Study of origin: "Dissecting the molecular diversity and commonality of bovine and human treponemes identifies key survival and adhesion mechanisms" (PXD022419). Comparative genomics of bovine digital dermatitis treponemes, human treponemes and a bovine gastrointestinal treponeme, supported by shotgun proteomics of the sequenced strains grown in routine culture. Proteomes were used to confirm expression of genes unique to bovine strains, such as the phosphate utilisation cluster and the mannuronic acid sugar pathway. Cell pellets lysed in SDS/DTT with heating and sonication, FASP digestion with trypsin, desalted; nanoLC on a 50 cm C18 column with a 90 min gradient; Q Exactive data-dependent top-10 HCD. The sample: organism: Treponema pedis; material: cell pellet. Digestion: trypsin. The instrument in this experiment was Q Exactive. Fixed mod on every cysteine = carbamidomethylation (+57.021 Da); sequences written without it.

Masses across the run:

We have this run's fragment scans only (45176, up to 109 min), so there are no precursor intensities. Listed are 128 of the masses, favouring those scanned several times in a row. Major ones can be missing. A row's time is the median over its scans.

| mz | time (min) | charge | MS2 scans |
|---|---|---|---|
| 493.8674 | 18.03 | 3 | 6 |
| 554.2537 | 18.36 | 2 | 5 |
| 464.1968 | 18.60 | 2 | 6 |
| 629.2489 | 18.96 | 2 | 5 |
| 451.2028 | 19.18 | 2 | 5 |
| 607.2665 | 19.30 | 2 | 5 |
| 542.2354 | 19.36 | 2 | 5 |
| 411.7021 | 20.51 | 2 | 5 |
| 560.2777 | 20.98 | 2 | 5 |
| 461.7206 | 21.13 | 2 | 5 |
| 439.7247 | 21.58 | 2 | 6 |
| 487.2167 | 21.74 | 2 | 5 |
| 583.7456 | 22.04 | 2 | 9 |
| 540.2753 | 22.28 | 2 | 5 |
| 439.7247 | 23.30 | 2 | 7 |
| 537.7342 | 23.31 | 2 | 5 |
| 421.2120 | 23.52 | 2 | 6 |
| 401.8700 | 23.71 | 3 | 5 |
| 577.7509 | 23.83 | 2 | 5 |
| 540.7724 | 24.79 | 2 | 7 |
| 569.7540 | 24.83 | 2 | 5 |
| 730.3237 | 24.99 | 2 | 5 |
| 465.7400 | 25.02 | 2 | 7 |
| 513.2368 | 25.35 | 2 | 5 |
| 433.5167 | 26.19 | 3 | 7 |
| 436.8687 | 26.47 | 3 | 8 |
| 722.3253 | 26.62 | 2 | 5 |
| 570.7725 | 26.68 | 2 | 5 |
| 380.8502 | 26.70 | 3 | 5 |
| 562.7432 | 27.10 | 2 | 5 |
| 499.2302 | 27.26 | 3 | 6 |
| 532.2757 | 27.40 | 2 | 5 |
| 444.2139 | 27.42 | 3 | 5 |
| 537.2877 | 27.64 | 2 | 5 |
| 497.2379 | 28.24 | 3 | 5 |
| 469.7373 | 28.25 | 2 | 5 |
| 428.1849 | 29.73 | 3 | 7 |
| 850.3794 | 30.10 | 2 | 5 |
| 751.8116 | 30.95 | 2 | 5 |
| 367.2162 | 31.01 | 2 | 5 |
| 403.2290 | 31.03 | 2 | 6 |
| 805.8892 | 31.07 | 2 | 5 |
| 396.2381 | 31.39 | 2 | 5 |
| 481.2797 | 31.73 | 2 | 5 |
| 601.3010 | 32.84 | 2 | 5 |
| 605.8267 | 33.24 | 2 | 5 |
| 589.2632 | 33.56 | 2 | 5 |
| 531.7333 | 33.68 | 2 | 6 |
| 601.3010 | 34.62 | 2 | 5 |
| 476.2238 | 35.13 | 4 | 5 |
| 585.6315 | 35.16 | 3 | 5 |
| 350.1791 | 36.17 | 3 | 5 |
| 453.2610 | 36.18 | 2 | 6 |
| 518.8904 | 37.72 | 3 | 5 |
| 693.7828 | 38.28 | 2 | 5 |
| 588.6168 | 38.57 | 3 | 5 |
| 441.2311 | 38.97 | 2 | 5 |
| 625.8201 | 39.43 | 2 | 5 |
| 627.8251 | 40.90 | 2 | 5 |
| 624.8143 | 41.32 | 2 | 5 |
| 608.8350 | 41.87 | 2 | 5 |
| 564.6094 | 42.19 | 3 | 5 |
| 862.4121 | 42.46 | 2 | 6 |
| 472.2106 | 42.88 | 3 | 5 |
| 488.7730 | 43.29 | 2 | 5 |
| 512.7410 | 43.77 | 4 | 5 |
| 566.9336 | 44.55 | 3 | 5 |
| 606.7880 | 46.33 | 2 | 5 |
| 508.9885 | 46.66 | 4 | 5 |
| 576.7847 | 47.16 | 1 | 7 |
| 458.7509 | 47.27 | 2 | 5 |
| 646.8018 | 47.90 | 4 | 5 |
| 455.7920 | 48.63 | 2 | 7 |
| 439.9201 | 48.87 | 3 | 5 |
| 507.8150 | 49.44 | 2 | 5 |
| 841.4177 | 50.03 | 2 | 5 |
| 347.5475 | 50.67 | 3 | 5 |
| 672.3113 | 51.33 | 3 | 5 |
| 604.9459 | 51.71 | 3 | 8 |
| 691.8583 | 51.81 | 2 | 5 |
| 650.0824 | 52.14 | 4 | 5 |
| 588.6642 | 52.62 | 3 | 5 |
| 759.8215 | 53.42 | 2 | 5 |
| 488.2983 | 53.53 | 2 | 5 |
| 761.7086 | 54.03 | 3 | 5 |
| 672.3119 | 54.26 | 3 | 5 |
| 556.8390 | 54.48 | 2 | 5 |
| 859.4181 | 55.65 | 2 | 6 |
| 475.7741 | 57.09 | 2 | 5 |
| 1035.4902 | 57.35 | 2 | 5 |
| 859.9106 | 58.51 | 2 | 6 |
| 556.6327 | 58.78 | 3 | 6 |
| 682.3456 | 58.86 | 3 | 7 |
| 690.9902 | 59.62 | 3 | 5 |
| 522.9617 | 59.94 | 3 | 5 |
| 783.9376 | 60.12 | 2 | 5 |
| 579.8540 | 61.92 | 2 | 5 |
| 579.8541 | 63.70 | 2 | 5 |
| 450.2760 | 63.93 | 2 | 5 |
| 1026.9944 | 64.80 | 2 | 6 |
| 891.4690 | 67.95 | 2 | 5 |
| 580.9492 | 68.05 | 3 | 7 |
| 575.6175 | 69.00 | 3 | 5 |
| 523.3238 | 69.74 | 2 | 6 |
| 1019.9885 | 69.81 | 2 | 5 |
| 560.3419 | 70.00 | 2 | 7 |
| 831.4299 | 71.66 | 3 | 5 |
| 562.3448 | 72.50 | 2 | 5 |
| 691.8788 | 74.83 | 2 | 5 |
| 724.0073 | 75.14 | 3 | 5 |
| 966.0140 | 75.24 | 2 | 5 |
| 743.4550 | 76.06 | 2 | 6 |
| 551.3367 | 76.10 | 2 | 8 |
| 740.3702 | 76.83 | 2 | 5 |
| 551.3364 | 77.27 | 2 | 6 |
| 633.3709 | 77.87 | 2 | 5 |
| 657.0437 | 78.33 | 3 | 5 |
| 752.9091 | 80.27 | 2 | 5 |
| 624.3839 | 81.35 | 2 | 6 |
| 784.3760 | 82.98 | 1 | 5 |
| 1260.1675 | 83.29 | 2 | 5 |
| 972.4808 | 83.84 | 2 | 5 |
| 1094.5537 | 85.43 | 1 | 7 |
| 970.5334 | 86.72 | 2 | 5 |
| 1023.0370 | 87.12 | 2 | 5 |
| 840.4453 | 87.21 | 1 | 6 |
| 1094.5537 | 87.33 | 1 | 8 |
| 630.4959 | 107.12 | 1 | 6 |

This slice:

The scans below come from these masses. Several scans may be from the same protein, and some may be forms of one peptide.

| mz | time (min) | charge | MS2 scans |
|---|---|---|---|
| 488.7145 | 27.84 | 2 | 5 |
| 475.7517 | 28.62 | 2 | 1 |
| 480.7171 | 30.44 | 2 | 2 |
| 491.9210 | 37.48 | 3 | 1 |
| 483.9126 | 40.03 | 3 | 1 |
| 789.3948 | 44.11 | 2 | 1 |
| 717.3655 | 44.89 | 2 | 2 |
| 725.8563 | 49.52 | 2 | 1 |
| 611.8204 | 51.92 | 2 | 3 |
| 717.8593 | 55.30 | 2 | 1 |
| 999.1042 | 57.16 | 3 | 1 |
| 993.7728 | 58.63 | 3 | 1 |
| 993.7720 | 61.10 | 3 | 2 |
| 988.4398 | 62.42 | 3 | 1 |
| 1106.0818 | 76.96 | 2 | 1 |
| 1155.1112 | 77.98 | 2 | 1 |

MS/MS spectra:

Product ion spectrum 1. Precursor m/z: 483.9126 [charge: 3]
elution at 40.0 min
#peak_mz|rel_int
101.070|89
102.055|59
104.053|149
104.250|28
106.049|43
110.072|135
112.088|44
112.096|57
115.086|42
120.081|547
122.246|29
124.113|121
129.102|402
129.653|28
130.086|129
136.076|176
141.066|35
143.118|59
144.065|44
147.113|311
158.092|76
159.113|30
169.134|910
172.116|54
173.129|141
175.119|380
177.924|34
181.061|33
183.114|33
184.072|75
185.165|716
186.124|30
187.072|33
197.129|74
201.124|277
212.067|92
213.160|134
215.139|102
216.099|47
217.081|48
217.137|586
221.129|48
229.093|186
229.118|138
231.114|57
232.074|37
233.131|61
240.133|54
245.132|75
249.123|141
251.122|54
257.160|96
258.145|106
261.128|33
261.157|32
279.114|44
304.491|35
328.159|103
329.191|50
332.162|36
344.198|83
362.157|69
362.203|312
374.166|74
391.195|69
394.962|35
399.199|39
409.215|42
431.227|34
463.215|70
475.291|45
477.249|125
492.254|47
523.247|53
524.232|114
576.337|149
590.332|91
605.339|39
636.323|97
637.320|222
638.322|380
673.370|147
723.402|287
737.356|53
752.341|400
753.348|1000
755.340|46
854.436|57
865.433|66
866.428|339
Explained peaks:
y1 +K 147.113
y4 +ACV 477.249
y5 +I 590.332
b2 +NN 229.093
b3 +V 328.159
b4 +A 399.199
y1-18 129.102
y1-17 130.086
y6-64 673.370
b2-17 212.067
imm M 104.053
Putative IDs:
  NNVANSLM[+15.9949]IACVK | 90%

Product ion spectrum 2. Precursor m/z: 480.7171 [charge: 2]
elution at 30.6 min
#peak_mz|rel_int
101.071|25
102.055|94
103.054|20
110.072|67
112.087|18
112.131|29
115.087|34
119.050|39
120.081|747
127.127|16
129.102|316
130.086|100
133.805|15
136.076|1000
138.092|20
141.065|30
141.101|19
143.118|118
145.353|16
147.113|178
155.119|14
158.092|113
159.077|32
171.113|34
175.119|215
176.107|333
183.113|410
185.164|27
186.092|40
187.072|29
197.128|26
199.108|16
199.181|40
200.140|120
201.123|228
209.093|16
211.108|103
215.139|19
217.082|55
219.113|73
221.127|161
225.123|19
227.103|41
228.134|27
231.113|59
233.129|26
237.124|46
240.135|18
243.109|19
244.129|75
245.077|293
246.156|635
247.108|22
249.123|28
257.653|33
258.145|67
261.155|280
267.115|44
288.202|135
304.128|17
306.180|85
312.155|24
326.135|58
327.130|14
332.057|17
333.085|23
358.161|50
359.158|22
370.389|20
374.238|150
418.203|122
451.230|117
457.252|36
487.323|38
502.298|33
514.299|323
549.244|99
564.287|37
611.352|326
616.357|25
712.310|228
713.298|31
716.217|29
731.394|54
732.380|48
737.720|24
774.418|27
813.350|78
Explained peaks:
y1 +R 175.119
y2 +A 246.156
y4 +GD 418.203
y5 +M 549.244
y6 +Y 712.310
y7 +T 813.350
b2 +FT 249.123
y1-17 158.092
b2-18 231.113
a2 221.127
imm R-17 112.087
imm F 120.081
imm Y 136.076
Putative IDs:
  FTYMGDAR | 99%

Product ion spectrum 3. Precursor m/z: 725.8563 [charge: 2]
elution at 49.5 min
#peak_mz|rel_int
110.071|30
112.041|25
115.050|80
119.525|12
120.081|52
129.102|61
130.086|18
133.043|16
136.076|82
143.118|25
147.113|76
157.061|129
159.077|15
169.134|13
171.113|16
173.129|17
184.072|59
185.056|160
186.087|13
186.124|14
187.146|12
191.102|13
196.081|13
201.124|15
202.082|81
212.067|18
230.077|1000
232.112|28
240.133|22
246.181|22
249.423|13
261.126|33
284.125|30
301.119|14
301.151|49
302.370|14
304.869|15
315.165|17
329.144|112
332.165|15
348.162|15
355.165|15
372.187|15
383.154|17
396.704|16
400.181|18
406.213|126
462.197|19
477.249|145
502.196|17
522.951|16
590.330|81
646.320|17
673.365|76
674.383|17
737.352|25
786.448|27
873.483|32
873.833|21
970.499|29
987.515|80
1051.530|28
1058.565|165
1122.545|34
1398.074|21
Compared with scan 1, the neutral mass is about 0.98 Da heavier. Recurring here: that scan's y1, y4 and y5. Shifted by that mass: scan 1's b2 to 230.077, b3 to 329.144, b4 to 400.181.
Explained peaks:
y1 +K 147.113
y2 +V 246.181
y3 +C 406.213
y4 +A 477.249
y5 +I 590.330
y9 1051.530
y10 +A 1122.545
b2 +NN[+0.9840] 230.077
b3 +V 329.144
b4 +A 400.181
y1-18 129.102
y1-17 130.086
y6-64 673.365
y7-64 786.448
y8-64 873.483
y10-64 1058.565
b2-18 212.067
b4-17 383.154
a2 202.082
a3 301.151
a4 372.187
VA-28 internal 143.118
VA internal 171.113
SL-28 internal 173.129
AN internal 186.087
SL internal 201.124
LM[+15.9949] internal 261.126
NSL internal 315.165
M[+15.9949]IA internal 332.165
imm C(cam) 133.043
Putative IDs:
  NN[+0.9840]VANSLM[+15.9949]IACVK | 80%
  N[+0.9840]NVANSLM[+15.9949]IACVK | 15%

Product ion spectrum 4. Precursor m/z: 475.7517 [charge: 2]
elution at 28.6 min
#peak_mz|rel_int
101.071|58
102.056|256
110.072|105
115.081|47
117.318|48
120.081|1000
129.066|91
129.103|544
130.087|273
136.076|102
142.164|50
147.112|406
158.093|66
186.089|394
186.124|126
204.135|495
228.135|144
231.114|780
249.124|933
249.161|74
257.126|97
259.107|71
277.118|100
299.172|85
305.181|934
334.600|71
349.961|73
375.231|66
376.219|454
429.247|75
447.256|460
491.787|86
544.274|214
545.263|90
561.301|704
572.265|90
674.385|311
Explained peaks:
y1 +K 147.112
y2 +G 204.135
y3 +T 305.181
y4 +A 376.219
y5 +A 447.256
y6 +N 561.301
y7 +I 674.385
b2 +EF 277.118
y1-18 129.103
y1-17 130.087
y2-18 186.124
y5-18 429.247
y6-17 544.274
b2-18 259.107
a1 102.056
a2 249.124
NA-28 internal 158.093
NA internal 186.089
IN internal 228.135
NAA internal 257.126
INA internal 299.172
imm F 120.081
Putative IDs:
  EFINAATGK | 99%

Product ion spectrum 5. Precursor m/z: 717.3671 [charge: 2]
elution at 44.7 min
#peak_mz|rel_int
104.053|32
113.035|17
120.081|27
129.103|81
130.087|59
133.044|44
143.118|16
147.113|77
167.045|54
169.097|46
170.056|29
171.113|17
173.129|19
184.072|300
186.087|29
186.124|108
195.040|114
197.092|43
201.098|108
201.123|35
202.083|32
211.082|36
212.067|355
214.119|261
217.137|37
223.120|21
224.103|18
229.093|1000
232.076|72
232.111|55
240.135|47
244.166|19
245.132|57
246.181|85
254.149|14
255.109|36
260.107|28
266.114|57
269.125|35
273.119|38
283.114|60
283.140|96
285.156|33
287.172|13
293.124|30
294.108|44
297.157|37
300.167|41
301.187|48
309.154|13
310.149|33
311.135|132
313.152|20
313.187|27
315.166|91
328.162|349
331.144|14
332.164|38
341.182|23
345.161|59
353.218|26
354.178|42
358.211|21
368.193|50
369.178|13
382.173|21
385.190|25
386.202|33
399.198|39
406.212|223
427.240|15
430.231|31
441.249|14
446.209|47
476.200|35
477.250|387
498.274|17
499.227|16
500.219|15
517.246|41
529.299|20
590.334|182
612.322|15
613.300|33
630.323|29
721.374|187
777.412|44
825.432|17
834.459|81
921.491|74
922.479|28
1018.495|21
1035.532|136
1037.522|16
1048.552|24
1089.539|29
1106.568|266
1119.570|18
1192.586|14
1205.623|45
Against scan 1, the neutral mass is about 16.00 Da lighter. Shared peaks include scan 1's b2, b3, b4, y1, y4 and y5.
Explained peaks:
y1 +K 147.113
y2 +V 246.181
y3 +C 406.212
y4 +A 477.250
y5 +I 590.334
y6 +M 721.374
y7 +L 834.459
y8 +S 921.491
y9 +N 1035.532
y10 +A 1106.568
b2 +NN 229.093
b3 +V 328.162
b4 +A 399.198
y1-18 129.103
y1-17 130.087
y10-17 1089.539
b2-18 211.082
b2-17 212.067
b3-18 310.149
b3-17 311.135
b4-17 382.173
a2 201.098
a3 300.167
VA-28 internal 143.118
VA internal 171.113
SL-28 internal 173.129
NS-18 internal 184.072
AN internal 186.087
NV-28 internal 186.124
SL internal 201.123
NS internal 202.083
NV internal 214.119
LM-28 internal 217.137
AC internal 232.076
CV-28 internal 232.111
LM internal 245.132
ANS-18 internal 255.109
CV internal 260.107
ANS internal 273.119
NVA internal 285.156
NSL-18 internal 297.157
NSL internal 315.166
ACV internal 331.144
SLM internal 332.164
IAC internal 345.161
ANSL internal 386.202
NSLM internal 446.209
MIAC internal 476.200
imm M 104.053
imm C(cam) 133.044
Putative IDs:
  NNVANSLMIACVK | 99%

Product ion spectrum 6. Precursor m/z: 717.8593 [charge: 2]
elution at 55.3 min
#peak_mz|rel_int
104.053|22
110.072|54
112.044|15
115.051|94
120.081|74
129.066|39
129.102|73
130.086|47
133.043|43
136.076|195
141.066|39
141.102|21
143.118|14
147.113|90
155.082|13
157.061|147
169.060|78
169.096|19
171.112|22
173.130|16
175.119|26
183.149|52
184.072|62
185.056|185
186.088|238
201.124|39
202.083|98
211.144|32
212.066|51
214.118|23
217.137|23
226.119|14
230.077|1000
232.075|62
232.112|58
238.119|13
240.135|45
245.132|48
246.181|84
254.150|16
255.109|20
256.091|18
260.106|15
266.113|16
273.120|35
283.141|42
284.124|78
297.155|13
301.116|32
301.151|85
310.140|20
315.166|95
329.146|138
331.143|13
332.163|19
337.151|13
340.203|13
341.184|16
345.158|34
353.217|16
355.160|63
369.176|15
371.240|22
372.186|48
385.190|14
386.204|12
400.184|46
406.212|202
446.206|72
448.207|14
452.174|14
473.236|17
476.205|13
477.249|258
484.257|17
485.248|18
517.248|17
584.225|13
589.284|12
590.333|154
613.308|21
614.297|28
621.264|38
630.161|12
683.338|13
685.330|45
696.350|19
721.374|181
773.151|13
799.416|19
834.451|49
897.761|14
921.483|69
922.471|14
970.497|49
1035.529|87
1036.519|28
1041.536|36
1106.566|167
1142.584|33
Compared with scan 5, the neutral mass is about 0.98 Da heavier. Shared peaks include scan 5's y3, y4, y5, y6, y7, y8, y9 and y10. Moved by the same mass: that scan's b2 to 230.077, b3 to 329.146, b4 to 400.184.
Explained peaks:
y1 +K 147.113
y2 +V 246.181
y3 +C 406.212
y4 +A 477.249
y5 +I 590.333
y6 +M 721.374
y7 +L 834.451
y8 +S 921.483
y9 +N 1035.529
y10 +A 1106.566
b2 +NN[+0.9840] 230.077
b3 +V 329.146
b4 +A 400.184
y1-18 129.102
y1-17 130.086
b2-18 212.066
a2 202.083
a3 301.151
a4 372.186
VA-28 internal 143.118
VA internal 171.112
SL-28 internal 173.130
AN internal 186.088
SL internal 201.124
LM-28 internal 217.137
AC internal 232.075
CV-28 internal 232.112
LM internal 245.132
ANS-18 internal 255.109
CV internal 260.106
ANS internal 273.120
NSL-18 internal 297.155
NSL internal 315.166
ACV internal 331.143
SLM internal 332.163
IAC internal 345.158
ANSL internal 386.204
NSLM internal 446.206
imm M 104.053
imm C(cam) 133.043
Putative IDs:
  NN[+0.9840]VANSLMIACVK | 55%
  N[+0.9840]NVANSLMIACVK | 40%

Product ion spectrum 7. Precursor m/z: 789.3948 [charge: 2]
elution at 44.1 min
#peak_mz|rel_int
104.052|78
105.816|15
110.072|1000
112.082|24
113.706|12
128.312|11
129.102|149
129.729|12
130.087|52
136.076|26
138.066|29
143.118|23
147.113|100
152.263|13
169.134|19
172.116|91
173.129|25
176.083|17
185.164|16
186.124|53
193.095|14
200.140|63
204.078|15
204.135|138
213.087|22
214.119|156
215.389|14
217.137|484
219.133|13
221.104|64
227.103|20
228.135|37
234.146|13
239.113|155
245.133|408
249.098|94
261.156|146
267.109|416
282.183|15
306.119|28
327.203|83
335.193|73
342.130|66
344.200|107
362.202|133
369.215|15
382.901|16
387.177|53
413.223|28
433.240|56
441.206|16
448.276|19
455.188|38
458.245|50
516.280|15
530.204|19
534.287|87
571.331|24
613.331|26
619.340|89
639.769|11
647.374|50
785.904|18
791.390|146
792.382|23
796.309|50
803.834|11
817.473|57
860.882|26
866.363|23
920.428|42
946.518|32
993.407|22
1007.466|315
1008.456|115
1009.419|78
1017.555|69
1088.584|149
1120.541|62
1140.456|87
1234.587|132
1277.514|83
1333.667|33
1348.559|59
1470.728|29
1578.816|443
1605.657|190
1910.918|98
Explained peaks:
y1 +K 147.113
y2 +S 234.146
y3 +T 335.193
y4 +L 448.276
y6 +GN 619.340
y8 +GD 791.390
y9 +E 920.428
y10 +S 1007.466
y11 +I 1120.541
y12 +N 1234.587
y13 +V 1333.667
b2 +ML 245.133
b3 +V 344.200
b4 +N 458.245
b5 +I 571.331
y1-18 129.102
y1-17 130.087
a2 217.137
LVN internal 327.203
imm M 104.052
Putative IDs:
  MLVNISEGDGNLTSK | 99%
Further peaks fit a co-eluting peptide: HETSPEDVGGMHAAEGILTATGGK, 3+, precursor 789.04. Ions: y2 204.135, y3 261.156, b2 267.109, y4 362.202, y5 433.240, b4 455.188, y6 534.287, y7 647.374, b7 796.309, y9 817.473, y10 946.518, b10 1009.419, y11 1017.555, b13 1348.559, b16 1605.657, y20 1910.918

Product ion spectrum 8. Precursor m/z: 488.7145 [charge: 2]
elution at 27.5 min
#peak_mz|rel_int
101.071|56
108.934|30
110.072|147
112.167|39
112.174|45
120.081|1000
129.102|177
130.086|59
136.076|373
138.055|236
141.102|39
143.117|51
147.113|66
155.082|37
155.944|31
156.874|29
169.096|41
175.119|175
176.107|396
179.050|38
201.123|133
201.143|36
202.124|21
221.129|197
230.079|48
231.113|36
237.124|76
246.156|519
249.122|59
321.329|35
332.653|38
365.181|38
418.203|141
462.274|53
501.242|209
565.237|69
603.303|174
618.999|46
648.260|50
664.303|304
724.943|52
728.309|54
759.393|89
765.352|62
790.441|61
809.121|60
Compared with scan 2, this peptide measures about 15.99 Da heavier. The peaks in common include that scan's b2, y1, y2 and y4. Shifted by that mass: that scan's y5 to 565.237, y6 to 728.309.
Explained peaks:
y1 +R 175.119
y2 +A 246.156
y4 +GD 418.203
y5 +M[+15.9949] 565.237
y6 +Y 728.309
b2 +FT 249.122
y5-64 501.242
y6-64 664.303
y7-64 765.352
b2-18 231.113
a2 221.129
imm F 120.081
imm Y 136.076
Putative IDs:
  FTYM[+15.9949]GDAR | 99%

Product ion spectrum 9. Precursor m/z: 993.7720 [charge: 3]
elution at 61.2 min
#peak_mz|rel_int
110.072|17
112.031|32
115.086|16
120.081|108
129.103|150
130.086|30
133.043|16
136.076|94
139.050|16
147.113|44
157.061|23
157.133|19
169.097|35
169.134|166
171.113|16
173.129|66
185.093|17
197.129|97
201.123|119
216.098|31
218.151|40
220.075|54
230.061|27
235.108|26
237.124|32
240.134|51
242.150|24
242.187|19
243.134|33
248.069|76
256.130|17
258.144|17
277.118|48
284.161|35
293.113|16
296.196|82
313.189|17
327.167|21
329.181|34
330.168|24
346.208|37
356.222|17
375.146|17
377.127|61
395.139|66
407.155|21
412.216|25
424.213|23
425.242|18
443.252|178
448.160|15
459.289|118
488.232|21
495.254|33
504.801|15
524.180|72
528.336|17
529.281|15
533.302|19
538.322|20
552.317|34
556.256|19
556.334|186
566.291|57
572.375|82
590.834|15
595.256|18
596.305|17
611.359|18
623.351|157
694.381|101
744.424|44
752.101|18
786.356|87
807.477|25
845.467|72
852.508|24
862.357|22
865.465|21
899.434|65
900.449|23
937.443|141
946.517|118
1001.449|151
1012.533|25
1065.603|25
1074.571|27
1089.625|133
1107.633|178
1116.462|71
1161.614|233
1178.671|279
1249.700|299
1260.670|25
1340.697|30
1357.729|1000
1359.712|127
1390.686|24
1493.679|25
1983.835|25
Explained peaks:
y1 +K 147.113
y4 +M[+15.9949]GH 488.232
y9 1001.449
y10 +D 1116.462
y13 +TYL 1493.679
b2 +CS 248.069
b3 +F 395.139
b4 +E 524.180
y1-18 129.103
y1-17 130.086
y9-64 937.443
b2-18 230.061
b3-18 377.127
a1 133.043
a2 220.075
imm H 110.072
imm F 120.081
imm Y 136.076
Putative IDs:
  CSFEVAGYDLGMGVTYLDPNSSQM[+15.9949]GHK | 90%
Further peaks fit a co-eluting peptide: LSLEIKPAPSAAALGSLPVSQTTGDILQAK, 3+, precursor 992.89. Ions: b2 201.123, y2 218.151, y3 346.208, b4 443.252, b5 556.334, y5 572.375, y7 744.424, y9 946.517, y11 1161.614, y13 1357.729

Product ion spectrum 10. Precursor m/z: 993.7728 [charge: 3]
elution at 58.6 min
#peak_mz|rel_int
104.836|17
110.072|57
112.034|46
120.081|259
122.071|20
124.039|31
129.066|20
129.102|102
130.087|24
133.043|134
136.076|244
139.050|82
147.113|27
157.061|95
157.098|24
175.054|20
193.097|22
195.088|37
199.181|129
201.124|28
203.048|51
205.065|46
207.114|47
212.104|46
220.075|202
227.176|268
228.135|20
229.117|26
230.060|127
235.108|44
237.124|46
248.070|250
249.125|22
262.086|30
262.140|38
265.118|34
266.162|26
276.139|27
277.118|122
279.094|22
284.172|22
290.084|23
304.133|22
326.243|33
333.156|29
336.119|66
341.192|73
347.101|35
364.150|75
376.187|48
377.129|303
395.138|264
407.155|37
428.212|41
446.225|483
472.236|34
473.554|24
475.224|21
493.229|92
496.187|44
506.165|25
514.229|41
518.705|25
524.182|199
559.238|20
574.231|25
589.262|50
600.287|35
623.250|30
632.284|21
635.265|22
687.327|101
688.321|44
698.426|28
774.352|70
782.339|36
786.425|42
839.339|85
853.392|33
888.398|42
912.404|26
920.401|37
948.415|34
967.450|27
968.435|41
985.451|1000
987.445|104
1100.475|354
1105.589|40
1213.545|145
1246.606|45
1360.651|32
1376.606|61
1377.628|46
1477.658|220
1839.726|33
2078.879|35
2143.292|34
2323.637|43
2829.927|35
Same precursor as scan 9, but 3 min earlier. A modification may sit on another residue here, which would move the fragments between the two sites. Recurring here: that scan's b2, b3, b4 and y1.
Explained peaks:
y1 +K 147.113
y2 +H 284.172
y3 +G 341.192
y4 +M 472.236
y5 +Q 600.287
y6 +S 687.327
y7 +S 774.352
y8 +N 888.398
y9 +P 985.451
y9(2+) 493.229
y10 +D 1100.475
y11 +L 1213.545
y12 +Y 1376.606
y13 +T 1477.658
b2 +CS 248.070
b3 +F 395.138
b4 +E 524.182
b5 +V 623.250
y1-18 129.102
y1-17 130.087
y2-18 266.162
y9-18 967.450
y9-17 968.435
b2-18 230.060
b3-18 377.129
b4-18 506.165
a1 133.043
a2 220.075
a4 496.187
AG internal 129.066
GV internal 157.098
GH internal 195.088
VT internal 201.124
GM[+15.9949] internal 205.065
SF-28 internal 207.114
PN internal 212.104
VAG internal 228.135
EV internal 229.117
SF internal 235.108
TY-28 internal 237.124
FE-28 internal 249.125
GM[+15.9949]G internal 262.086
TY internal 265.118
FE internal 277.118
M[+15.9949]GV internal 304.133
GYD internal 336.119
SFE internal 364.150
FEV internal 376.187
AGYD internal 407.155
PNSSQ internal 514.229
imm H 110.072
imm F 120.081
imm Y 136.076
Putative IDs:
  CSFEVAGYDLGM[+15.9949]GVTYLDPNSSQMGHK | 99%

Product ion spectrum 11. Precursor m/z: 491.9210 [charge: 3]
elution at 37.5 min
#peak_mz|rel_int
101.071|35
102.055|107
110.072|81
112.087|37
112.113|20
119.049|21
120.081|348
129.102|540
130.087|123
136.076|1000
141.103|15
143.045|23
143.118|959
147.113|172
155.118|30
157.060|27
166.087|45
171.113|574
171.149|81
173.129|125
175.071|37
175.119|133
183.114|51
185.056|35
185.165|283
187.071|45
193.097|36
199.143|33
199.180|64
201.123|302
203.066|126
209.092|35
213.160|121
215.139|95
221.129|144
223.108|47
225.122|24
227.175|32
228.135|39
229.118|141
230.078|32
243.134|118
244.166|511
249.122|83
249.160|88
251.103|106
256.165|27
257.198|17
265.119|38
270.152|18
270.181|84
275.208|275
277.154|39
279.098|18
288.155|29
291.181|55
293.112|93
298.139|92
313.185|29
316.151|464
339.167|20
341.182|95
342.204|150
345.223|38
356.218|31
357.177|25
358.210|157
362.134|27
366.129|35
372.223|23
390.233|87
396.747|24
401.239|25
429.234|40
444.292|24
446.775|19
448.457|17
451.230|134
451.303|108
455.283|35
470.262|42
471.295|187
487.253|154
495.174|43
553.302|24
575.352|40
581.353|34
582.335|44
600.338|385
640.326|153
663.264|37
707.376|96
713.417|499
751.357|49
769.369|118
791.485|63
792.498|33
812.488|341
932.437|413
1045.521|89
Explained peaks:
y1 +K 147.113
y2 +K 275.208
y3 +D 390.233
y4 +Y 553.302
y4(2+) 277.154
y5 +S 640.326
y6 +E 769.369
y7 +Y 932.437
y8 +L 1045.521
b2 +LS 201.123
b3 +D 316.151
b4 +L 429.234
y1-18 129.102
y1-17 130.087
y2-18 257.198
y3-18 372.223
y6-18 751.357
b2-18 183.114
b3-18 298.139
a2 173.129
a3 288.155
a4 401.239
DLL internal 342.204
SYD internal 366.129
ESYD internal 495.174
imm E 102.055
imm Y 136.076
Putative IDs:
  LSDLLYESYDKK | 99%
Further peaks fit a co-eluting peptide: AVVIELNPK, 2+, precursor 491.80. Ions: b2 171.113, y2 244.166, b3 270.181, y3 358.210, y4 471.295, y5 600.338, y6 713.417, y7 812.488

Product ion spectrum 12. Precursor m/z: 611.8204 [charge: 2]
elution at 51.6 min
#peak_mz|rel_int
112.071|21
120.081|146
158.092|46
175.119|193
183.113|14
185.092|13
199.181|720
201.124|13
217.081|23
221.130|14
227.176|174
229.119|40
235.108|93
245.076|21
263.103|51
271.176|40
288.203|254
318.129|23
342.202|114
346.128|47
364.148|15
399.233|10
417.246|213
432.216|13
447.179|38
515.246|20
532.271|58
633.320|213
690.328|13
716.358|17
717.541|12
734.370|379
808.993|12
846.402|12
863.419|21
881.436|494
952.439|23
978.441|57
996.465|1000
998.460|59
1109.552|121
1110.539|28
Explained peaks:
y1 +R 175.119
y2 +I 288.203
y3 +E 417.246
y4 +D 532.271
y5 +T 633.320
y6 +T 734.370
y7 +F 881.436
y8 +D 996.465
y9 +L 1109.552
b2 +LL 227.176
b3 +D 342.202
y1-17 158.092
y2-17 271.176
y3-18 399.233
y4-17 515.246
y6-18 716.358
y7-18 863.419
y7-18(2+) 432.216
a2 199.181
LD-28 internal 201.124
TD internal 217.081
LD internal 229.119
DF-28 internal 235.108
DE internal 245.076
DF internal 263.103
TTD internal 318.129
DFT internal 364.148
imm F 120.081
Putative IDs:
  LLDFTTDEIR | 99%

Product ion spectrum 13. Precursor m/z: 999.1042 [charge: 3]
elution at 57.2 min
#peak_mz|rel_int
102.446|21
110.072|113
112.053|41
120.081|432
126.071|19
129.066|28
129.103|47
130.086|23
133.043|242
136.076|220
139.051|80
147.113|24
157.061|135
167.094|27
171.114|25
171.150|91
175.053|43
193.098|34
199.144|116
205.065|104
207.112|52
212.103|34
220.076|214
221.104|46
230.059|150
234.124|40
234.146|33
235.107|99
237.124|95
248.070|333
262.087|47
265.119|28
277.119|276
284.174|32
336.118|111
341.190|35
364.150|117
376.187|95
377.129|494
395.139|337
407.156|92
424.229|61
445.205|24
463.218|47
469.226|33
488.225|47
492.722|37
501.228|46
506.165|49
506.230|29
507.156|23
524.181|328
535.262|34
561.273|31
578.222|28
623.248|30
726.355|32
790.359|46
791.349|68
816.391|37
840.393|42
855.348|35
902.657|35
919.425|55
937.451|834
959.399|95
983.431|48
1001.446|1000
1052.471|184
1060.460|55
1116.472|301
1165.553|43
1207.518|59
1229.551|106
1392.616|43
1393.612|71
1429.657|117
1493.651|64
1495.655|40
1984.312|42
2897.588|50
Compared with scan 10, this peptide measures about 15.99 Da heavier. Recurring here: that scan's b2, b3, b4, b5, y1, y2 and y3. Moved by the same mass, divided by the ion's charge: scan 10's y4 to 488.225, y7 to 790.359, y9 to 1001.446, y9(2+) to 501.228, y10 to 1116.472.
Explained peaks:
y1 +K 147.113
y2 +H 284.174
y3 +G 341.190
y4 +M[+15.9949] 488.225
y7 +SSQ 790.359
y9 +PN 1001.446
y9(2+) 501.228
y10 +D 1116.472
y11 +L 1229.551
y12 +Y 1392.616
y13 +T 1493.651
b2 +CS 248.070
b3 +F 395.139
b4 +E 524.181
b5 +V 623.248
y1-18 129.103
y1-17 130.086
y4-64 424.229
y7-64 726.355
y8-64 840.393
y9-64 937.451
y9-18 983.431
y9-64(2+) 469.226
y9-17(2+) 492.722
y10-64 1052.471
y11-64 1165.553
y15-18(2+) 816.391
b2-18 230.059
b3-18 377.129
b4-18 506.165
a1 133.043
a2 220.076
AG internal 129.066
VA internal 171.114
GM[+15.9949] internal 205.065
SF-28 internal 207.112
PN internal 212.103
SF internal 235.107
TY-28 internal 237.124
GM[+15.9949]G internal 262.087
TY internal 265.119
FE internal 277.119
GYD internal 336.118
SFE internal 364.150
FEV internal 376.187
AGYD internal 407.156
SFEV internal 463.218
imm H 110.072
imm F 120.081
imm Y 136.076
y12+i 1393.612
Putative IDs:
  CSFEVAGYDLGM[+15.9949]GVTYLDPNSSQM[+15.9949]GHK | 99%

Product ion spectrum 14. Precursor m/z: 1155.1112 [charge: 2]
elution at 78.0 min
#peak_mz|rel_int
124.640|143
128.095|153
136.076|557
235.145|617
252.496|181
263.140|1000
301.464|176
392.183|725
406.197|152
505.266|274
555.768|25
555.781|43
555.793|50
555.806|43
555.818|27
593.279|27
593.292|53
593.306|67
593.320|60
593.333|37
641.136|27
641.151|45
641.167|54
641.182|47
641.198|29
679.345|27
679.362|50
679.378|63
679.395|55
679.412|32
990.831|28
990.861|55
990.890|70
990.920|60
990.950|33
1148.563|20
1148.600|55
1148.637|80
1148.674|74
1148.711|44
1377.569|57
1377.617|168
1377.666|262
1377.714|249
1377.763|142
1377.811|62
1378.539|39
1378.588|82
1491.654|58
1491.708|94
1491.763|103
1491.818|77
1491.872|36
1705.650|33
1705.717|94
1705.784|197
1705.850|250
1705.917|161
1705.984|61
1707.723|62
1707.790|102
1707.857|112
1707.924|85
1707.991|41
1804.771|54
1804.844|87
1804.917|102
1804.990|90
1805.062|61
Explained peaks:
y5 593.306
y12 1377.714
y15 +NTL 1705.850
y16 +V 1804.917
b2 +VY 263.140
b3 +E 392.183
b4 +L 505.266
a2 235.145
YEL internal 406.197
imm Y 136.076
Putative IDs:
  VYELVNTLTEQEALILSSMR | 90%

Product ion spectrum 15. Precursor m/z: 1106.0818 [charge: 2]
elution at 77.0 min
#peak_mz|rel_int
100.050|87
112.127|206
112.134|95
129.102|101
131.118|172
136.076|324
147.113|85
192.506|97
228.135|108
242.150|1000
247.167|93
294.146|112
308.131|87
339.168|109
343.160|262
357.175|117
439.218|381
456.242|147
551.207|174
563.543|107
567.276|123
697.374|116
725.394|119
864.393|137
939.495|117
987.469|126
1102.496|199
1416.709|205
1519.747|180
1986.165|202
Explained peaks:
y1 +K 147.113
y3 +YE 439.218
y8 987.469
y9 +D 1102.496
b2 +LQ 242.150
b6 697.374
y1-18 129.102
b5-17 567.276
QV internal 228.135
VEN internal 343.160
QVE internal 357.175
VENI internal 456.242
imm Y 136.076
Putative IDs:
  LQVENIVSLIDSYNAIYEK | 90%

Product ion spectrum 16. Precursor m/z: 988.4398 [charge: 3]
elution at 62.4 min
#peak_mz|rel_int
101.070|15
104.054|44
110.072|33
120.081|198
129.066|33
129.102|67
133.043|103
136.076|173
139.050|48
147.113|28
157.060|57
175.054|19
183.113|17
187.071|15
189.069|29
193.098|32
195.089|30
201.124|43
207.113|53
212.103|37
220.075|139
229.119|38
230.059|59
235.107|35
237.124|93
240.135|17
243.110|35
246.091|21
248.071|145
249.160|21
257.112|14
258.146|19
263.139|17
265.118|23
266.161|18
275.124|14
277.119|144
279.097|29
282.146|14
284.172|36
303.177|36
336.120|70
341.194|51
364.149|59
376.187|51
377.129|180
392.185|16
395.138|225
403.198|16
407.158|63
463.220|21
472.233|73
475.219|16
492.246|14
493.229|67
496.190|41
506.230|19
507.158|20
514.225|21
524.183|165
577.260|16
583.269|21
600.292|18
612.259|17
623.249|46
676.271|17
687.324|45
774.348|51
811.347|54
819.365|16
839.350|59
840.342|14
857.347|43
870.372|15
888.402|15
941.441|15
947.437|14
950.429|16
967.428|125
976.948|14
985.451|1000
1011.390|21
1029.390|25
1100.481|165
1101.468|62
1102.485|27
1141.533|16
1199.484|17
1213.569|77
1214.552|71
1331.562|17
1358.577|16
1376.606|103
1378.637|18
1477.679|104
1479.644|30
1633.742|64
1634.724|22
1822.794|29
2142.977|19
Relative to scan 9, this peptide measures about 16.00 Da lighter. The peaks in common include that scan's b2, b3, b4 and y1. Shifted by that mass: scan 9's y4 to 472.233, y9 to 985.451, y10 to 1100.481, y13 to 1477.679.
Explained peaks:
y1 +K 147.113
y2 +H 284.172
y3 +G 341.194
y4 +M 472.233
y5 +Q 600.292
y6 +S 687.324
y7 +S 774.348
y8 +N 888.402
y9 +P 985.451
y9(2+) 493.229
y10 +D 1100.481
y11 +L 1213.569
y12 +Y 1376.606
y13 +T 1477.679
y15 +GV 1633.742
b2 +CS 248.071
b3 +F 395.138
b4 +E 524.183
b5 +V 623.249
b9 1029.390
b11 +LG 1199.484
y1-18 129.102
y2-18 266.161
y5-17 583.269
y8-18 870.372
y9-18 967.428
b2-18 230.059
b3-18 377.129
b6-18 676.271
b9-18 1011.390
a1 133.043
a2 220.075
AG internal 129.066
VT-18 internal 183.113
GM internal 189.069
GH internal 195.089
VT internal 201.124
SF-28 internal 207.113
PN internal 212.103
EV internal 229.119
SF internal 235.107
TY-28 internal 237.124
GVT-18 internal 240.135
GMG internal 246.091
GVT internal 258.146
TY internal 265.118
FE internal 277.119
YD internal 279.097
GYD internal 336.120
SFE internal 364.149
FEV internal 376.187
AGYD internal 407.158
SFEV internal 463.220
PNSSQ internal 514.225
imm Q 101.070
imm M 104.054
imm H 110.072
imm F 120.081
imm Y 136.076
Putative IDs:
  CSFEVAGYDLGMGVTYLDPNSSQMGHK | 99%

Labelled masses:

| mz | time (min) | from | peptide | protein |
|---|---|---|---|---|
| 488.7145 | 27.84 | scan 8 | FTYM[+15.9949]GDAR | argF |
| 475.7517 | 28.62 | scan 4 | EFINAATGK | Methyl-accepting chemotaxis sensory transducerwith Cache sensor (S6A3Z2) |
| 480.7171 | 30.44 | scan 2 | FTYMGDAR | argF |
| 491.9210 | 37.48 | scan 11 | LSDLLYESYDKK | Methyl-accepting chemotaxis sensory transducerwith Cache sensor (S6A3Z2) |
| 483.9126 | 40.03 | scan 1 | NNVANSLM[+15.9949]IACVK | argF |
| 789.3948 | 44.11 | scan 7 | MLVNISEGDGNLTSK | Methyl-accepting chemotaxis sensory transducerwith Cache sensor (S6A3Z2) |
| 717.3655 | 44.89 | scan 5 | NNVANSLMIACVK | argF |
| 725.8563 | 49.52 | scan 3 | NN[+0.9840]VANSLM[+15.9949]IACVK (site uncertain) | argF |
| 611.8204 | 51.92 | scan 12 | LLDFTTDEIR | argF |
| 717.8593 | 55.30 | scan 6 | NN[+0.9840]VANSLMIACVK (site uncertain) | argF |
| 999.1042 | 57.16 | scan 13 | CSFEVAGYDLGM[+15.9949]GVTYLDPNSSQM[+15.9949]GHK | argF |
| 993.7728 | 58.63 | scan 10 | CSFEVAGYDLGM[+15.9949]GVTYLDPNSSQMGHK | argF |
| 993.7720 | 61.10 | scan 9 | CSFEVAGYDLGMGVTYLDPNSSQM[+15.9949]GHK | argF |
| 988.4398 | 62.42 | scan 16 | CSFEVAGYDLGMGVTYLDPNSSQMGHK | argF |
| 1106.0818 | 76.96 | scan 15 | LQVENIVSLIDSYNAIYEK | Methyl-accepting chemotaxis sensory transducerwith Cache sensor (S6A3Z2) |
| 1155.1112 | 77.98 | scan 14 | VYELVNTLTEQEALILSSMR | Methyl-accepting chemotaxis sensory transducerwith Cache sensor (S6A3Z2) |

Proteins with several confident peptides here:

- Scans 1, 2, 3, 5, 6, 8, 9, 10, 12, 13 and 16: 4 peptides of Ornithine carbamoyltransferase (argF, S6A930, Treponema pedis). These scans cover residues 21-30, 70-96 and 166-186 of its 338 residues.
- Scans 4, 7, 11, 14 and 15: 5 peptides of Methyl-accepting chemotaxis sensory transducerwith Cache sensor (TPE_1471, S6A3Z2, Treponema pedis). These scans cover residues 44-55, 58-76, 140-148, 246-260 and 507-526 of its 621 residues.